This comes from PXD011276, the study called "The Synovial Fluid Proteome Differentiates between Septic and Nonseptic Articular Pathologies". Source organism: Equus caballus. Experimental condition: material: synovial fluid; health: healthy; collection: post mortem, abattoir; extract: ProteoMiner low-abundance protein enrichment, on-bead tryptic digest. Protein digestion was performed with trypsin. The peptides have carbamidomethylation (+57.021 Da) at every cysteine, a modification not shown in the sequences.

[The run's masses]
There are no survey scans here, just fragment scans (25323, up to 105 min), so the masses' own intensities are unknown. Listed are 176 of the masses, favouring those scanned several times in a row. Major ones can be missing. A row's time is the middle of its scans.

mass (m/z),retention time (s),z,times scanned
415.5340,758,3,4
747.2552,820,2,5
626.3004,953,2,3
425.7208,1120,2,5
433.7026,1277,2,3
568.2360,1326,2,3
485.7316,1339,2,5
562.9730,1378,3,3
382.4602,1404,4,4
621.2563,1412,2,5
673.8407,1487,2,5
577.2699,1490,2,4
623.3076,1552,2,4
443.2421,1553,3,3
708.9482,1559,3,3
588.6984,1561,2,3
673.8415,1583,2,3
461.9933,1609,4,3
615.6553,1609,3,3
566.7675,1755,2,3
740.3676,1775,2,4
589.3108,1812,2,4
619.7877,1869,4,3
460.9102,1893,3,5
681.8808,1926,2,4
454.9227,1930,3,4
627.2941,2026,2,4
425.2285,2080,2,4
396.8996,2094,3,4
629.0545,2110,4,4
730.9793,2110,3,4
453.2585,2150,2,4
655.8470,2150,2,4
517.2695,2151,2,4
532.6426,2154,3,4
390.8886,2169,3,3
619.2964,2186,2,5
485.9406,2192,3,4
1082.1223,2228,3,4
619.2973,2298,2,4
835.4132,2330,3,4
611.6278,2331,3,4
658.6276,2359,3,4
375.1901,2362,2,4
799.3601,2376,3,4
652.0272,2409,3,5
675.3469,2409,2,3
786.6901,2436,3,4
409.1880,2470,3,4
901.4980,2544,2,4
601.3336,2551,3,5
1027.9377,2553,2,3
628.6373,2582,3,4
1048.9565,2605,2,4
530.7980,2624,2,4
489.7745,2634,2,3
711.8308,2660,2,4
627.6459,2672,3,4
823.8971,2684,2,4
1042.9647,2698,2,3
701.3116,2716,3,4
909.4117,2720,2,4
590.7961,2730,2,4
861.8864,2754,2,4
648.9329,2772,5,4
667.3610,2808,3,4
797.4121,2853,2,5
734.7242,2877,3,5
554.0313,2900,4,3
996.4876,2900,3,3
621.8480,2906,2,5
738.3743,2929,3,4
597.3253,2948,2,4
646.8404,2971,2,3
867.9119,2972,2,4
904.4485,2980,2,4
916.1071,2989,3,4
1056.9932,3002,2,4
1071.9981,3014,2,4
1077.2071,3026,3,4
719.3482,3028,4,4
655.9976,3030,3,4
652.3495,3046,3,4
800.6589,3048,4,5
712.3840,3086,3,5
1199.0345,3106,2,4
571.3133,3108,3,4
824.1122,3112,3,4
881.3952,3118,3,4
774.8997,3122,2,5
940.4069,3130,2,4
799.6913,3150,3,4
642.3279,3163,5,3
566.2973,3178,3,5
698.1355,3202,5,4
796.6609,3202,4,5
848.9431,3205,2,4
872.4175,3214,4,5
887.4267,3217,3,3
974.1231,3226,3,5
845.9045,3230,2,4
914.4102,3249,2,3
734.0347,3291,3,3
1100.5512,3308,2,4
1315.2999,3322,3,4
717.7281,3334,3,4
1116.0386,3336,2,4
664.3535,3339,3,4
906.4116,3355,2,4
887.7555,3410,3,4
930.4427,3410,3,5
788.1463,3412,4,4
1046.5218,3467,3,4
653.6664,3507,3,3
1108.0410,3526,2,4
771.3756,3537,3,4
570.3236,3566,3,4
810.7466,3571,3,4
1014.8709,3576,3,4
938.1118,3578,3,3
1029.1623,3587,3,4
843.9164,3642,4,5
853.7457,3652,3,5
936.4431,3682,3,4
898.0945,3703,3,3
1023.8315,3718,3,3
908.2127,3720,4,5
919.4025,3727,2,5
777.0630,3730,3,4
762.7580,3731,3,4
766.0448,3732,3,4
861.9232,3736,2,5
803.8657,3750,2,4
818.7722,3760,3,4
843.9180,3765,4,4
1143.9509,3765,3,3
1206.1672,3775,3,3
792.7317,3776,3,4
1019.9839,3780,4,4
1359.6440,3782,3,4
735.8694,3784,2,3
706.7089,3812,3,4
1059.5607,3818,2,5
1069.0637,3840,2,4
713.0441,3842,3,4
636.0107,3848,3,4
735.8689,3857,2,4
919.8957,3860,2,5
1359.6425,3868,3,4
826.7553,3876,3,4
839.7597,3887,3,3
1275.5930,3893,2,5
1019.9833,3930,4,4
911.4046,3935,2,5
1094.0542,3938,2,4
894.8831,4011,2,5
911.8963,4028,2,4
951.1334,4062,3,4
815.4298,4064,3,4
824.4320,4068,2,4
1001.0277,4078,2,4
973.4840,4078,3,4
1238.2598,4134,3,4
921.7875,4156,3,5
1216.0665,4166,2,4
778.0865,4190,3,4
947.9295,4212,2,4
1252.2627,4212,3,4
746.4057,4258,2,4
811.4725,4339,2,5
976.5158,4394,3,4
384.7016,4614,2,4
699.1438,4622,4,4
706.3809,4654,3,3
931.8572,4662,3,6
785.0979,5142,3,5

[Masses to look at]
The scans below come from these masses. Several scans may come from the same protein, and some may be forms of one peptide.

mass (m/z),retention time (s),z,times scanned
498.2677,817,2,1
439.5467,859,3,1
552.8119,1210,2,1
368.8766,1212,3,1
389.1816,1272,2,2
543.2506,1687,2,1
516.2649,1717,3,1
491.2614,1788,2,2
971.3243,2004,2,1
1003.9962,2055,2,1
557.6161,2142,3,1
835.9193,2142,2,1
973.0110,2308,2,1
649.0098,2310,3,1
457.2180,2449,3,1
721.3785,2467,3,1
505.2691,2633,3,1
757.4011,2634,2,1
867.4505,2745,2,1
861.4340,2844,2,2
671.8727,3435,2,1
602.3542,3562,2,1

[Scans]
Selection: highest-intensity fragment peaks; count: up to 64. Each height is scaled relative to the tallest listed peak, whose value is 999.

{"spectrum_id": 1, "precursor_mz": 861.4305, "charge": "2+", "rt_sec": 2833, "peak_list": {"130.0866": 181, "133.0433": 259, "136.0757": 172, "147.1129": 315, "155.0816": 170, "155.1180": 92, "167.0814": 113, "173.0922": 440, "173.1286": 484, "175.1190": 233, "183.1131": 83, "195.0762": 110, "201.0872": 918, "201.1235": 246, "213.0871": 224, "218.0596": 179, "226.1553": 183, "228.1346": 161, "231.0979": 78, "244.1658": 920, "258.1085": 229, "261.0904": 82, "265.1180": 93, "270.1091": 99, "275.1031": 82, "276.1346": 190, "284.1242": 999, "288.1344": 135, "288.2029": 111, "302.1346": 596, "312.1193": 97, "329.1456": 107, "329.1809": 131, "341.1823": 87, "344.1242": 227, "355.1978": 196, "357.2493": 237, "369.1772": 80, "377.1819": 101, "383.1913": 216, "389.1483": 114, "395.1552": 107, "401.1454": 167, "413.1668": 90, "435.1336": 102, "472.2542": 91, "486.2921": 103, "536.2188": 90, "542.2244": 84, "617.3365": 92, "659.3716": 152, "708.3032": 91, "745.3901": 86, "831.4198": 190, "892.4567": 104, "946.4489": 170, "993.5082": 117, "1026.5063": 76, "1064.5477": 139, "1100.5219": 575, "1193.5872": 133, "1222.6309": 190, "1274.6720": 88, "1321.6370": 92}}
Fragment ions:
147.11,y1
244.17,y2
357.25,y3
486.29,y4
617.34,y5
745.39,y6
892.46,y7
993.51,y8
1064.55,y9
1193.59,y10
1321.64,y11
201.09,b2
302.13,b3
130.09,y1-NH3
226.16,y2-H2O
284.12,b3-H2O
383.19,b4-H2O
173.09,a2
173.13,TV-CO internal
183.11,TV-H2O internal
201.12,TV internal
213.09,ET-H2O internal
228.13,VQ internal
231.10,ET internal
258.11,QE internal
261.09,ME internal
276.13,FQ internal
329.15,QEA internal
329.18,TVQ internal
377.18,TFQ internal
389.15,QME internal
536.22,FQME internal
ID: AETVQEATFQMELPK
Match confidence: 90%
Probable co-eluting peptide: EYCGIPGDGDEELLR [z=2] - y1 175.12, y2 288.20, y5 659.37, y7 831.42, y8 946.45, y10 1100.52

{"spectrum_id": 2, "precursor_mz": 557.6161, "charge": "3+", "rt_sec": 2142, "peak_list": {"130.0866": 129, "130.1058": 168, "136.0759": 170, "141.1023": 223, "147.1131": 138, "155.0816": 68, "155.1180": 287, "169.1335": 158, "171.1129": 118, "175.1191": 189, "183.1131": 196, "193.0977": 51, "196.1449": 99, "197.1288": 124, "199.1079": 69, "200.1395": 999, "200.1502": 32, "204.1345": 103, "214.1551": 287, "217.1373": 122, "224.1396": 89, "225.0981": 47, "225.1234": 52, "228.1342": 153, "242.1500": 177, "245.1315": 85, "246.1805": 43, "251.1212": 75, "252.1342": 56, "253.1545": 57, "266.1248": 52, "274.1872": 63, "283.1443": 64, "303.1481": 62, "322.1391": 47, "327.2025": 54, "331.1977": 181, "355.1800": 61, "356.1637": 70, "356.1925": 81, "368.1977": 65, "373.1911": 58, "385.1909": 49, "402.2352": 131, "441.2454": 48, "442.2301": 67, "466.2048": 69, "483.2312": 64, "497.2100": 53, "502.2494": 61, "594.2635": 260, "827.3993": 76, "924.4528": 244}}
Fragment ions:
147.11,y1
331.20,y3
827.40,y8
924.45,y9
228.13,b2
356.19,b3
130.09,y1-NH3
441.25,y4-H2O
442.23,y4-NH3
200.14,a2
373.19,QIM internal
466.20,PGSSH internal
594.26,PGSSHQ internal
ID: NIQIMFPGSSHQPSK
Match confidence: 90%

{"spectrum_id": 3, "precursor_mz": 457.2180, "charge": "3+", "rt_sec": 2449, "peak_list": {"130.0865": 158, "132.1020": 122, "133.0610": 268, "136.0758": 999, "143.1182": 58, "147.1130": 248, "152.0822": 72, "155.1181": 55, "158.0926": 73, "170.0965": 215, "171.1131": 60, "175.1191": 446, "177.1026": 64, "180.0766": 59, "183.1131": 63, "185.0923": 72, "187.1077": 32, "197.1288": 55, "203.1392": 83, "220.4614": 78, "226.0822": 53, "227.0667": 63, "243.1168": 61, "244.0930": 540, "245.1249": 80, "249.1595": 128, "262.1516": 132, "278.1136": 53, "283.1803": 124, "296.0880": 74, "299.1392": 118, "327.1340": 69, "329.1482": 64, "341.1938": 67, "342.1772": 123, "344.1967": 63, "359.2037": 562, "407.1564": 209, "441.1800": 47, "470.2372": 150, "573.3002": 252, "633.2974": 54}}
Fragment ions:
175.12,y1
262.15,y2
359.20,y3
573.30,y5
244.09,b2
407.16,b3
158.09,y1-NH3
245.12,y2-NH3
341.19,y3-H2O
342.18,y3-NH3
226.08,b2-H2O
227.07,b2-NH3
185.09,PS internal
197.13,VP internal
278.11,YN internal
299.14,YY-CO internal
327.13,YY internal
441.18,YYN internal
136.08,Imm-Y
ID: DQYYNIDVPSR
Match confidence: 99%

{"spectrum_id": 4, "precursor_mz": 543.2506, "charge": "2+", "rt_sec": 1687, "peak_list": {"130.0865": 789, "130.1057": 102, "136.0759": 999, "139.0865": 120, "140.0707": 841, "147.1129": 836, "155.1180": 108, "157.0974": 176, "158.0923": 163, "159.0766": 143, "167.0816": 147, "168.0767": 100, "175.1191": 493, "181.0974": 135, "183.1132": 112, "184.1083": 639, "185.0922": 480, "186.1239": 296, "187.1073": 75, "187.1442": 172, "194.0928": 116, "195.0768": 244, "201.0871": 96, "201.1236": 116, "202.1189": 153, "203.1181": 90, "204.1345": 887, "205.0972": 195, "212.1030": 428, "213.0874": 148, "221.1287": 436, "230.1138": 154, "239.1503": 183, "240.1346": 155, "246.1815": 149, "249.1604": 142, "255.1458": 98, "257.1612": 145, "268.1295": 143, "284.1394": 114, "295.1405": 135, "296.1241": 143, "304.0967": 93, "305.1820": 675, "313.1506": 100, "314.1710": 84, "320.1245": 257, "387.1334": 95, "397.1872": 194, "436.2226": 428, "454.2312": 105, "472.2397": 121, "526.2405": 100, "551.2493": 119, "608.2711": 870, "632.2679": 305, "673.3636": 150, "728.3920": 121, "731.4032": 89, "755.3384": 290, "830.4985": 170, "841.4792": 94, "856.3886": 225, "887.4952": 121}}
Fragment ions:
147.11,y1
204.13,y2
305.18,y3
436.22,y4
551.25,y5
608.27,y6
755.34,y7
856.39,y8
230.11,b2
130.09,y1-NH3
186.12,y2-H2O
187.11,y2-NH3
296.12,y6-NH3^2+
212.10,b2-H2O
213.09,b2-NH3
313.15,b3-H2O
632.27,b6-H2O
202.12,a2
159.08,TG internal
205.10,FG internal
304.10,GDM internal
320.12,FGD internal
ID: QTTFGDMTGK
Match confidence: 99%

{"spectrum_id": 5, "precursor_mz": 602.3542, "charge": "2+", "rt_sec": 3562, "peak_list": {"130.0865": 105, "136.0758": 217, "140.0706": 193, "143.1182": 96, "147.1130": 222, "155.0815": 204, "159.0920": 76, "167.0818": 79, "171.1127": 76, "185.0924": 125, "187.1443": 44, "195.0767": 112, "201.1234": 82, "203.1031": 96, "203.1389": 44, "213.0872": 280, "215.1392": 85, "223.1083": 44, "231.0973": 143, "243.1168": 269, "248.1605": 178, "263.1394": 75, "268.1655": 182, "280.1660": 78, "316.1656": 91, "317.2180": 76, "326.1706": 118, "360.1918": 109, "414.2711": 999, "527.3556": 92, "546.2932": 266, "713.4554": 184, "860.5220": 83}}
Fragment ions:
147.11,y1
317.22,y3
414.27,y4
527.36,y5
713.46,y7
860.52,y8
231.10,b2
130.09,y1-NH3
213.09,b2-H2O
326.17,b3-H2O
203.10,a2
143.12,GL-CO internal
155.08,PG internal
171.11,GL internal
187.14,TL-CO internal
215.14,TL internal
268.17,IPG internal
ID: ETLFSVIPGLK
Match confidence: 99%

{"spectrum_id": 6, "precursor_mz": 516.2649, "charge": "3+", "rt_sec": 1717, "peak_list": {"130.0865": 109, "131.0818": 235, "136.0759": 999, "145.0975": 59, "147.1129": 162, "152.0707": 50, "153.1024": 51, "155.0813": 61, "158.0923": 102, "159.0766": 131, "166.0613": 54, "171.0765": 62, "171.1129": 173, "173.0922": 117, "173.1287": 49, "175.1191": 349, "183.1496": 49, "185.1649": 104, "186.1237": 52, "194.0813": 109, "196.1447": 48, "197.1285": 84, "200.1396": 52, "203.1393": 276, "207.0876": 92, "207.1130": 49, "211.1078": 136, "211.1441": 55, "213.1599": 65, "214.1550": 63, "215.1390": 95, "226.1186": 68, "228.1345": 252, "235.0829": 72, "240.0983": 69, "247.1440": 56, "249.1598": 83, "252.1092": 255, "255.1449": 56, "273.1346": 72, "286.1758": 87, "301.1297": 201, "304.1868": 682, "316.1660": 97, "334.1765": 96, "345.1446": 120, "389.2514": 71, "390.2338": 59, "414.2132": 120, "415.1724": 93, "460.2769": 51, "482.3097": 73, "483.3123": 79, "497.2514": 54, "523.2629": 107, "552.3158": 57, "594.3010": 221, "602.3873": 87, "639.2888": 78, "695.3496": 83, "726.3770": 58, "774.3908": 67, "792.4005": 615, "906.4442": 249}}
Fragment ions:
175.12,y1
523.26,y4
594.30,y5
695.35,y6
792.40,y7
906.44,y8
228.13,b2
158.09,y1-NH3
774.39,y7-H2O
211.11,b2-NH3
200.14,a2
414.21,IYH internal
415.17,YHN internal
136.08,Imm-Y
ID: VQIYHNPTANSFR
Match confidence: 99%

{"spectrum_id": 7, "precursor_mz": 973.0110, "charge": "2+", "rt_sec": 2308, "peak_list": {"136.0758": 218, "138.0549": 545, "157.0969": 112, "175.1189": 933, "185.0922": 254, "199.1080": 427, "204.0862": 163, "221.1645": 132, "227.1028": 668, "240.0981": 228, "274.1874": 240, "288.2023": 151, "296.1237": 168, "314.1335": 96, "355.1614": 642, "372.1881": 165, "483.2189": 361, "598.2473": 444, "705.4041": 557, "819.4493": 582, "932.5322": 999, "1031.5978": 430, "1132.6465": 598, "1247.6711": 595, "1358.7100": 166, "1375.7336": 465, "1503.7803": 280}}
Fragment ions:
175.12,y1
274.19,y2
705.40,y6
819.45,y7
932.53,y8
1031.60,y9
1132.65,y10
1247.67,y11
1375.73,y12
1503.78,y13
1358.71,y12-NH3
199.11,b2-NH3
157.10,SP-CO internal
185.09,SP internal
227.10,PE internal
296.12,SPE-H2O internal
314.13,SPE internal
355.16,PEQ internal
483.22,PEQQ internal
598.25,PEQQD internal
ID: KSPEQQDTVLNGNFIVR
Match confidence: 99%

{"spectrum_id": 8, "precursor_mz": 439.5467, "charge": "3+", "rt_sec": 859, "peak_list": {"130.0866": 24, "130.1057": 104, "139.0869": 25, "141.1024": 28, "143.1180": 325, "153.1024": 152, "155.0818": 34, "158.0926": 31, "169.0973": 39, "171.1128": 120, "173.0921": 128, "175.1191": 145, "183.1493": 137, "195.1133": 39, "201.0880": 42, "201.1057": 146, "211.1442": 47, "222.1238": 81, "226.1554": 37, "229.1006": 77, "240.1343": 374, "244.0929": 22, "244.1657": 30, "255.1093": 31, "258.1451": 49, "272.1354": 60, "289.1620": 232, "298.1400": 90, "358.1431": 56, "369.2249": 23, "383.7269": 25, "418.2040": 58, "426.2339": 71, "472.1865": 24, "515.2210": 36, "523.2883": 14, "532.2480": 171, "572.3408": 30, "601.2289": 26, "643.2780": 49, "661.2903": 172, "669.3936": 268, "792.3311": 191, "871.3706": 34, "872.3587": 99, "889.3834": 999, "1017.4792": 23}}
Fragment ions:
175.12,y1
289.16,y2
418.20,y3
532.25,y4
661.29,y5
792.33,y6
889.38,y7
1017.48,y8
171.11,b2
158.09,y1-NH3
272.14,y2-NH3
515.22,y4-NH3
643.28,y5-H2O
871.37,y7-H2O
872.36,y7-NH3
153.10,b2-H2O
143.12,a2
173.09,AE-CO internal
201.09,AE internal
201.11,PM-CO internal
226.16,KP internal
229.10,PM internal
240.13,EK-H2O internal
244.09,EN internal
258.15,EK internal
358.14,PME internal
426.23,AEKP internal
472.19,PMEN internal
601.23,PMENE internal
ID: VAEKPMENENR
Match confidence: 99%

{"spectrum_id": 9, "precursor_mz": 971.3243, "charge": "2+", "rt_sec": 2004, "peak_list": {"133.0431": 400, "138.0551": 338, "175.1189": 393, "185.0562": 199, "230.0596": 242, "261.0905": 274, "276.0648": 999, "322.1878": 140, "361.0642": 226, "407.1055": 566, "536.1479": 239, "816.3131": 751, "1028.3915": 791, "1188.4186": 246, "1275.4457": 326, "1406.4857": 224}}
Fragment ions:
175.12,y1
816.31,y6
1028.39,y8
1188.42,y9
1275.45,y10
1406.49,y11
276.06,b2
407.11,b3
536.15,b4
133.04,a1
261.09,ME internal
ID: CDMEMSCPDGYTCCR
Match confidence: 99%

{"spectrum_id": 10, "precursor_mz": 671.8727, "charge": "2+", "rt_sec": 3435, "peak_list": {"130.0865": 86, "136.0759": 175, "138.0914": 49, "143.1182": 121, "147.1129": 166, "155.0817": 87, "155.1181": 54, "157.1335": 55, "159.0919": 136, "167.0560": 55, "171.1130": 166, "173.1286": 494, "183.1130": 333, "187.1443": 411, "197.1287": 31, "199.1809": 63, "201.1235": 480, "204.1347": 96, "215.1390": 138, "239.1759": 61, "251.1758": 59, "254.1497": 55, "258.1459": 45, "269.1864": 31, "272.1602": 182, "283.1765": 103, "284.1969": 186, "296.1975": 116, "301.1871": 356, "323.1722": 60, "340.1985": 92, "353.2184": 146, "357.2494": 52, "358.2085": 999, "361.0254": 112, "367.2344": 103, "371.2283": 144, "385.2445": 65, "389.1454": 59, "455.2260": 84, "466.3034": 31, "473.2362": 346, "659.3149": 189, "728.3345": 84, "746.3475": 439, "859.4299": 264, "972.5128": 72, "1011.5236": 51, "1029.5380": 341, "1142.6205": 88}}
Fragment ions:
147.11,y1
204.13,y2
301.19,y3
358.21,y4
473.24,y5
659.31,y6
746.35,y7
859.43,y8
972.51,y9
1029.54,y10
1142.62,y11
201.12,b2
371.23,b4
130.09,y1-NH3
283.18,y3-H2O
340.20,y4-H2O
455.23,y5-H2O
728.33,y7-H2O
1011.52,y10-H2O
183.11,b2-H2O
296.20,b3-H2O
353.22,b4-H2O
466.30,b5-H2O
173.13,a2
143.12,IG-CO internal
155.08,GP internal
171.11,IG internal
187.14,TI-CO internal
197.13,TI-H2O internal
215.14,TI internal
254.15,TIG-H2O internal
272.16,TIG internal
284.20,IGL internal
385.24,TIGL internal
389.15,SWD internal
159.09,Imm-W
ID: VTIGLLSWDGPGK
Match confidence: 99%

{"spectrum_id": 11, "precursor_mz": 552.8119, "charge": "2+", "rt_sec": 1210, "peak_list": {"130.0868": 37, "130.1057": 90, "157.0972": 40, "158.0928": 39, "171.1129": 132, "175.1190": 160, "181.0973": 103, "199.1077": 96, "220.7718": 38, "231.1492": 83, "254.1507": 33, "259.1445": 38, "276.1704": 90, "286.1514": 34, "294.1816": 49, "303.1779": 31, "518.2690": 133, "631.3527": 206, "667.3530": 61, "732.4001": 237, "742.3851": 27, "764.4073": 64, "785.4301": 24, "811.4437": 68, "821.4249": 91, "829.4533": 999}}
Fragment ions:
175.12,y1
303.18,y2
518.27,y4
631.35,y5
732.40,y6
829.45,y7
276.17,b2
294.18,b5^2+
158.09,y1-NH3
286.15,y2-NH3
811.44,y7-H2O
259.14,b2-NH3
171.11,PT-CO internal
181.10,PT-H2O internal
199.11,PT internal
ID: FKPTLSQQR
Match confidence: 99%

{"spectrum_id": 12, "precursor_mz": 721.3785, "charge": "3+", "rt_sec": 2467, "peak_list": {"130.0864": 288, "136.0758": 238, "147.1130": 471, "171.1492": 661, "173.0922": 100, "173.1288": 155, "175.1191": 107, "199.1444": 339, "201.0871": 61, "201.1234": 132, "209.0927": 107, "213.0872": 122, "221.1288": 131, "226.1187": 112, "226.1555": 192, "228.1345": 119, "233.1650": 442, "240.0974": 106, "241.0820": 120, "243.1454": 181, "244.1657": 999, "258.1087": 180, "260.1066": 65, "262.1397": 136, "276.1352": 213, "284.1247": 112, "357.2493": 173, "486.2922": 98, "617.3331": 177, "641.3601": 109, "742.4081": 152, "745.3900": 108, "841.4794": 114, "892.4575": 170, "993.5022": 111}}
Against scan 1, the neutral mass is about 440.27 Da heavier. The peaks in common include scan 1's y1, y2, y3, y4, y5, y6, y7 and y8. Shifted by that mass: scan 1's b2 to 641.36 (b6 here), b3 to 742.41 (b7 here).
Fragment ions:
147.11,y1
244.17,y2
357.25,y3
486.29,y4
617.33,y5
745.39,y6
892.46,y7
993.50,y8
199.14,b2
641.36,b6
742.41,b7
841.48,b8
130.09,y1-NH3
226.16,y2-H2O
171.15,a2
173.09,AT internal
173.13,TV-CO internal
201.09,AE internal
201.12,TV internal
228.13,VQ internal
240.10,QE-H2O internal
243.15,NK internal
258.11,QE internal
260.11,QM internal
276.14,FQ internal
ID: VVNKAETVQEATFQMELPK
Match confidence: 99%

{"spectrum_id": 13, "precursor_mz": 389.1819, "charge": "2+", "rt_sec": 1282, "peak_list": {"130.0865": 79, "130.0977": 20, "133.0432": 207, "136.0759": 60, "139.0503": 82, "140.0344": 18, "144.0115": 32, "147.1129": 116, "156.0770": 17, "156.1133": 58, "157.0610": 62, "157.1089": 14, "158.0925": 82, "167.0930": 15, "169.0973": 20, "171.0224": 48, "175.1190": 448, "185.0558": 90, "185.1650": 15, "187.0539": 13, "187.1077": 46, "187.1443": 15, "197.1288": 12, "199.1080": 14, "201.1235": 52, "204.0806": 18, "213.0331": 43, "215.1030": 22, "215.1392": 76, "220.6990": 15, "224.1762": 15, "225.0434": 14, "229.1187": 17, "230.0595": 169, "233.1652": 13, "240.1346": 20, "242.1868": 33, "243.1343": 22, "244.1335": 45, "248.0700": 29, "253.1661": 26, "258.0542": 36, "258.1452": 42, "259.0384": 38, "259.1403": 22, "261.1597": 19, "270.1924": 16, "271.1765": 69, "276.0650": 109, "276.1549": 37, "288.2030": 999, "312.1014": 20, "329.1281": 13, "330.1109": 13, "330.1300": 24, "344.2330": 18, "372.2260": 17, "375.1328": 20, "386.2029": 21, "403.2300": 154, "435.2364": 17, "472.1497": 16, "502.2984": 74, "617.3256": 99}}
Fragment ions:
175.12,y1
288.20,y2
403.23,y3
375.13,b4
157.11,y1-H2O
158.09,y1-NH3
270.19,y2-H2O
271.18,y2-NH3
386.20,y3-NH3
472.15,b5-H2O
201.12,DL-CO internal
229.12,DL internal
ID: GAMDDLR
Match confidence: 70%
Alternatives: something else, probability 30%

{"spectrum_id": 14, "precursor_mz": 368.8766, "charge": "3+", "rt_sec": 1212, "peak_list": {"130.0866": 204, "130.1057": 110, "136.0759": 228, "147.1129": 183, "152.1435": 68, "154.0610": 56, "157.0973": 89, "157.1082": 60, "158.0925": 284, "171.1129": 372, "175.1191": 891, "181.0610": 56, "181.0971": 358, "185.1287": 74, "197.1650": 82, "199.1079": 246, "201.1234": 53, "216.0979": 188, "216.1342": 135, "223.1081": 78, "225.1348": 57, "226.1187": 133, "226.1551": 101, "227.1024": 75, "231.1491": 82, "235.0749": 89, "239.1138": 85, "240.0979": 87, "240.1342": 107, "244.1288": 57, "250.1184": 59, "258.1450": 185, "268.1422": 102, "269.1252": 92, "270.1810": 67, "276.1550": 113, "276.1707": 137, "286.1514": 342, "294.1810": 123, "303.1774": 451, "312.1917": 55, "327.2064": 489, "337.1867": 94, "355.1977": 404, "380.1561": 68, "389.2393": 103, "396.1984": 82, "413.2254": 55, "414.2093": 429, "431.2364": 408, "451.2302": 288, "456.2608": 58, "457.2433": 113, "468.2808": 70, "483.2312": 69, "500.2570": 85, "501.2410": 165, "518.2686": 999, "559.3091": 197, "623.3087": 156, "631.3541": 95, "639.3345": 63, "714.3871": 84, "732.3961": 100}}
Same neutral mass as scan 11, in a different charge state and at about the same time. Recurring here: that scan's b2, b5^2+, y1, y2, y4, y5 and y6.
Fragment ions:
175.12,y1
303.18,y2
431.24,y3
518.27,y4
631.35,y5
732.40,y6
276.17,b2
294.18,b5^2+
157.11,y1-H2O
158.09,y1-NH3
286.15,y2-NH3
413.23,y3-H2O
414.21,y3-NH3
500.26,y4-H2O
501.24,y4-NH3
714.39,y6-H2O
456.26,b4-H2O
457.24,b4-NH3
171.11,PT-CO internal
181.10,PT-H2O internal
199.11,PT internal
201.12,LS internal
216.10,SQ internal
226.16,KP internal
312.19,PTL internal
ID: FKPTLSQQR
Match confidence: 99%

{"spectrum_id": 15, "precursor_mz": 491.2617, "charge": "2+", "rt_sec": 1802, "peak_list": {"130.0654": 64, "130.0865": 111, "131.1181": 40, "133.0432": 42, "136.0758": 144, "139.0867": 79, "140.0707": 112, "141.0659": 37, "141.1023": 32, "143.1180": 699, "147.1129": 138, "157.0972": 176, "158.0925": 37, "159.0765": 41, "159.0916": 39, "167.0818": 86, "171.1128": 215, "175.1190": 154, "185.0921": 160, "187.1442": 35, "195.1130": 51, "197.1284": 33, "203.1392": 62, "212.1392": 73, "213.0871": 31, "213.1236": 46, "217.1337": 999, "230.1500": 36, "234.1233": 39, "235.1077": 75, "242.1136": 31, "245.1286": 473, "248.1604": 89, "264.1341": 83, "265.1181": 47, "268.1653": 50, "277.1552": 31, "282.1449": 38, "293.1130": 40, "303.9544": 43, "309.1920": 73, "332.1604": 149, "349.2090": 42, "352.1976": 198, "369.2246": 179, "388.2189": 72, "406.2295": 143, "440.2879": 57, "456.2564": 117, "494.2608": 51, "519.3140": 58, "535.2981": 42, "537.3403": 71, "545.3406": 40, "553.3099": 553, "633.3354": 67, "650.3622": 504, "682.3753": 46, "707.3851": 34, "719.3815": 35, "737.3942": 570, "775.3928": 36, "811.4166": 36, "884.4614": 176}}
Fragment ions:
175.12,y1
369.22,y3
456.26,y4
553.31,y5
277.16,y5^2+
650.36,y6
737.39,y7
884.46,y8
245.13,b2
332.16,b3
158.09,y1-NH3
352.20,y3-NH3
535.30,y5-H2O
633.34,y6-NH3
719.38,y7-H2O
217.13,a2
157.10,SP-CO internal
167.08,SP-H2O internal
185.09,SP internal
195.11,PP internal
235.11,FS internal
264.13,SPP-H2O internal
282.14,SPP internal
ID: PFSPPSPPR
Match confidence: 99%

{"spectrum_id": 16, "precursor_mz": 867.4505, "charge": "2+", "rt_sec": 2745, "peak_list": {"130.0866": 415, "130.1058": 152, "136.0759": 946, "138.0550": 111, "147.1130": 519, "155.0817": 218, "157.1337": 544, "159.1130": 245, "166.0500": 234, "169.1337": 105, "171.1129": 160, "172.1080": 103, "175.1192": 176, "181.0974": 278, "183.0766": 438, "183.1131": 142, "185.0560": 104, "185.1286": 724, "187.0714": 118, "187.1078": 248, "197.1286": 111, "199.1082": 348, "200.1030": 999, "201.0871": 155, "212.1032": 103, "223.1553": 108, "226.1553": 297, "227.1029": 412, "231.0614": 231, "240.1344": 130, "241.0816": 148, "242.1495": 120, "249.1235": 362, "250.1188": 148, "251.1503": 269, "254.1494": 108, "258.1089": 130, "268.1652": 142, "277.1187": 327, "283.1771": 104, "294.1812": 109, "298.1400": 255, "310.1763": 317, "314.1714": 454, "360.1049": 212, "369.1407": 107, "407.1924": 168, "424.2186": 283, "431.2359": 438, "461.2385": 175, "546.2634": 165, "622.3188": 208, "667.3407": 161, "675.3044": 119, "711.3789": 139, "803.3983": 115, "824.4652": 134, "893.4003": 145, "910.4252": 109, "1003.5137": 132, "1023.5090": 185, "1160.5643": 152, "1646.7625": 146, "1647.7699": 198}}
Fragment ions:
147.11,y1
310.18,y2
424.22,y3
667.34,y6
910.43,y8
1023.51,y9
1160.56,y10
185.13,b2
314.17,b3
461.24,b4
711.38,b6
824.47,b7
130.09,y1-NH3
407.19,y3-NH3
893.40,y8-NH3
157.13,a2
136.08,Imm-Y
ID: ALEFLHLQDGSVNYK
Match confidence: 99%

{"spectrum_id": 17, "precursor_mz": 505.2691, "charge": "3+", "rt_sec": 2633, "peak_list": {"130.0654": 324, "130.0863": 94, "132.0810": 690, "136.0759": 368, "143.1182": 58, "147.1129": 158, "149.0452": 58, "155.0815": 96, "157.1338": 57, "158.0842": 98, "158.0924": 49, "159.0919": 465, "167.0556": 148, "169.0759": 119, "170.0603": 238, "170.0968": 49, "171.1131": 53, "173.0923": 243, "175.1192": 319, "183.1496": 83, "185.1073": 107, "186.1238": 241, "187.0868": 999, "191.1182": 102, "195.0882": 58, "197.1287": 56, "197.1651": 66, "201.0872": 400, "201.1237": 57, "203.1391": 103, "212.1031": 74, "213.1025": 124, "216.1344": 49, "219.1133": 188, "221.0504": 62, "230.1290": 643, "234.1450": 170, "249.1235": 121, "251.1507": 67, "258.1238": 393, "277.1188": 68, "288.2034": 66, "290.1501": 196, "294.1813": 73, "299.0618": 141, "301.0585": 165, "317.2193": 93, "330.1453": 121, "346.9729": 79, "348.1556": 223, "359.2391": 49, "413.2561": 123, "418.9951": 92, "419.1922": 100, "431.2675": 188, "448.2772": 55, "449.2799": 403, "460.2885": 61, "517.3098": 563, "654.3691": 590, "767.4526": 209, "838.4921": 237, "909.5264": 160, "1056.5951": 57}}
Fragment ions:
175.12,y1
288.20,y2
359.24,y3
460.29,y4
517.31,y5
654.37,y6
767.45,y7
838.49,y8
909.53,y9
1056.60,y10
258.12,b2
158.09,y1-NH3
230.13,a2
290.15,FAA internal
330.15,AEF-H2O internal
348.16,AEF internal
419.19,AEFA internal
159.09,Imm-W
ID: AWAEFAALHGTALR
Match confidence: 98%

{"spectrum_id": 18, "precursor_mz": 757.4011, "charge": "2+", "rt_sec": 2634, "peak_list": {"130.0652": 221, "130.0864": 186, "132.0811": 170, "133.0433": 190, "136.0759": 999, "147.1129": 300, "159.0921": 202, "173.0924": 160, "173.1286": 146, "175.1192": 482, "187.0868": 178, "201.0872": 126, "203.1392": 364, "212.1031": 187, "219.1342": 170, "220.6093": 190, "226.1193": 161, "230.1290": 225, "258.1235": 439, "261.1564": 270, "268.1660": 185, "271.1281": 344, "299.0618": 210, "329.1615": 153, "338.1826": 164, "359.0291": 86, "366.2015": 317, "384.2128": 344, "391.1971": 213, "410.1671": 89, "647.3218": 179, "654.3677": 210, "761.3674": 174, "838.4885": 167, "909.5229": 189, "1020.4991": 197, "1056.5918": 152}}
The same neutral mass as scan 17, in a different charge state and at about the same time. The peaks in common include scan 17's b2, y1, y6, y8, y9 and y10.
Fragment ions:
175.12,y1
654.37,y6
838.49,y8
909.52,y9
1056.59,y10
258.12,b2
329.16,b3
230.13,a2
159.09,Imm-W
ID: AWAEFAALHGTALR
Match confidence: 99%

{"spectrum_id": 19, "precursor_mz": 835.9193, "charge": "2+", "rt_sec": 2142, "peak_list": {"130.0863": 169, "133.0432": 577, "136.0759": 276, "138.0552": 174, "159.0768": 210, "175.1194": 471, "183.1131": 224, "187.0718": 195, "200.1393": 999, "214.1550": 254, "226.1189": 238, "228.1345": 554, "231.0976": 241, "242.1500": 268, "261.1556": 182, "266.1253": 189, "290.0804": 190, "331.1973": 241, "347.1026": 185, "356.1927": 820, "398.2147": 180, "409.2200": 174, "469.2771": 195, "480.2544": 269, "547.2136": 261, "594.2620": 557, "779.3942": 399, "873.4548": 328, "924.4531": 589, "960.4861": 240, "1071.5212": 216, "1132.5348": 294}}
Same neutral mass as scan 2, in a different charge state and at about the same time. Recurring here: that scan's b2, b3, y3 and y9.
Fragment ions:
331.20,y3
924.45,y9
1071.52,y10
228.13,b2
356.19,b3
469.28,b4
130.09,y1-NH3
200.14,a2
594.26,PGSSHQ internal
ID: NIQIMFPGSSHQPSK
Match confidence: 90%

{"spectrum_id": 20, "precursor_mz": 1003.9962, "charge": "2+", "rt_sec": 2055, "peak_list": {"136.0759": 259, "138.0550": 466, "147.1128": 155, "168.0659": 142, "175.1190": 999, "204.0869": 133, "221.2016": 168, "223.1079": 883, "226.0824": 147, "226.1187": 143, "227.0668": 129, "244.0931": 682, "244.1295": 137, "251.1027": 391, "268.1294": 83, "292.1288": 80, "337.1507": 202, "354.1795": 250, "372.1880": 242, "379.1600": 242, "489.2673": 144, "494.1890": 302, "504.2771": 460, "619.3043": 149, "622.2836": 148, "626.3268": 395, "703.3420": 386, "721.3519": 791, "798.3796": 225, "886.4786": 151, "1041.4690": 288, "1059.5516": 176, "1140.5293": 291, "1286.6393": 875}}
Fragment ions:
147.11,y1
489.27,y4
626.33,y5
886.48,y7
1286.64,y11
251.10,b2
379.16,b3
494.19,b4
622.28,b5
721.35,b6
703.34,b6-H2O
223.11,a2
244.09,QD internal
244.13,DK internal
292.13,YQ internal
372.19,QDK internal
136.08,Imm-Y
ID: SYQDKVPSTDFLHNEVK
Match confidence: 99%

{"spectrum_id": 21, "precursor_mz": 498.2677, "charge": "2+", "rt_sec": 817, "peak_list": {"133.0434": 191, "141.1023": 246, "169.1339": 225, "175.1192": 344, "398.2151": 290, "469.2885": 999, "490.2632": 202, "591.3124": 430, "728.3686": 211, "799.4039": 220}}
Fragment ions:
175.12,y1
490.26,y4
591.31,y5
728.37,y6
799.40,y7
169.13,a2
ID: VPAHTESVR
Match confidence: 99%

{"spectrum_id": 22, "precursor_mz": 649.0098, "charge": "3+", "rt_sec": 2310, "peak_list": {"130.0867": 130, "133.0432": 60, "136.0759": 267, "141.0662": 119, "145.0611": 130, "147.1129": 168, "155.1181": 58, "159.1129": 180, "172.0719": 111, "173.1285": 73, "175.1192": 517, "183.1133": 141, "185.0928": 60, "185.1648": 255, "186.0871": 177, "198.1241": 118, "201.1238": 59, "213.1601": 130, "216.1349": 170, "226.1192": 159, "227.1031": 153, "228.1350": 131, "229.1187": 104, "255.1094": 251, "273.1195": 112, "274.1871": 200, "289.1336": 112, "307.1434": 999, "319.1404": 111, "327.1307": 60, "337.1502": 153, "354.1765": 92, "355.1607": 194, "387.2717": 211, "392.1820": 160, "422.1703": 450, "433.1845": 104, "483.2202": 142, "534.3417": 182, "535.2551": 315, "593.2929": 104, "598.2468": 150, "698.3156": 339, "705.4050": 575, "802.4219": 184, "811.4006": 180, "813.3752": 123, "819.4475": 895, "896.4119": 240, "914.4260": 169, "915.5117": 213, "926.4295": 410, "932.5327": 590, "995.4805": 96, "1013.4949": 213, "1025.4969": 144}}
Same neutral mass as scan 7, at another charge and at about the same time. The peaks in common include that scan's y1, y2, y6, y7 and y8.
Fragment ions:
175.12,y1
274.19,y2
387.27,y3
534.34,y4
705.41,y6
819.45,y7
932.53,y8
216.13,b2
813.38,b7
914.43,b8
1013.49,b9
802.42,y7-NH3
915.51,y8-NH3
198.12,b2-H2O
896.41,b8-H2O
995.48,b9-H2O
319.14,GNF internal
337.15,PEQ-H2O internal
355.16,PEQ internal
433.18,NGNF internal
483.22,PEQQ internal
598.25,PEQQD internal
ID: KSPEQQDTVLNGNFIVR
Match confidence: 99%
Probable co-eluting peptide: GAGSVDLYLDCK [z=2] - y1 147.11, b3 186.09, b4 273.12, y2 307.14, y3 422.17, y4 535.26, y5 698.32, y6 811.40, y7 926.43, y8 1025.50

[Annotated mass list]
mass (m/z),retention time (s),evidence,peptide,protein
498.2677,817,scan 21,VPAHTESVR,VASP
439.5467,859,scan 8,VAEKPMENENR,ITIH4
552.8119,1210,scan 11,FKPTLSQQR,ITIH4
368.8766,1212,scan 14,FKPTLSQQR,ITIH4
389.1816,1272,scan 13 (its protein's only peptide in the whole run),GAMDDLR (uncertain),"DNAH10, if the peptide is right (rests on one peptide)"
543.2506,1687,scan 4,QTTFGDMTGK,GPLD1
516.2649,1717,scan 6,VQIYHNPTANSFR,VASP
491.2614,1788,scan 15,PFSPPSPPR,SMB domain-containing protein (F6VTD3)
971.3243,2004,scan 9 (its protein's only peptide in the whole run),CDMEMSCPDGYTCCR,GRN (rests on one peptide)
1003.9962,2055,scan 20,SYQDKVPSTDFLHNEVK,SMB domain-containing protein (F6VTD3)
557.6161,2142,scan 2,NIQIMFPGSSHQPSK,GPLD1
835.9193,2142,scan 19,NIQIMFPGSSHQPSK,GPLD1
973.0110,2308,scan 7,KSPEQQDTVLNGNFIVR,ITIH4
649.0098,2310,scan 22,KSPEQQDTVLNGNFIVR,ITIH4
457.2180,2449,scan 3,DQYYNIDVPSR,SMB domain-containing protein (F6VTD3)
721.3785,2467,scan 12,VVNKAETVQEATFQMELPK,ITIH4
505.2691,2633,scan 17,AWAEFAALHGTALR,TTLL12
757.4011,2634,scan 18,AWAEFAALHGTALR,TTLL12
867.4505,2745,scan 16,ALEFLHLQDGSVNYK,GPLD1
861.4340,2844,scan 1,AETVQEATFQMELPK,ITIH4
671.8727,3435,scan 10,VTIGLLSWDGPGK,ITIH4
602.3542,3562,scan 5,ETLFSVIPGLK,ITIH4

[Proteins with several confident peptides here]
- Scans 1, 5, 7, 8, 10, 11, 12, 14 and 22: 7 peptides of Inter-alpha-trypsin inhibitor heavy chain 4 (ITIH4, A0A3Q2H3F6). These scans cover residues 133-151, 291-316, 680-690, 870-880 and 897-909 of its 984 residues.
- Scans 2, 4, 16 and 19: 3 peptides of Phosphatidylinositol-glycan-specific phospholipase D (GPLD1, A0A9L0RLW0). These scans cover residues 43-57, 357-371 and 773-782 of its 848 residues.
- Scans 3, 15 and 20: 3 peptides of SMB domain-containing protein (F6VTD3). These scans cover residues 141-149, 292-308 and 343-353 of its 374 residues.
- Scans 6 and 21: 2 peptides of Vasodilator-stimulated phosphoprotein (VASP, F6VZY5). These scans cover residues 36-48 and 304-312 of its 385 residues.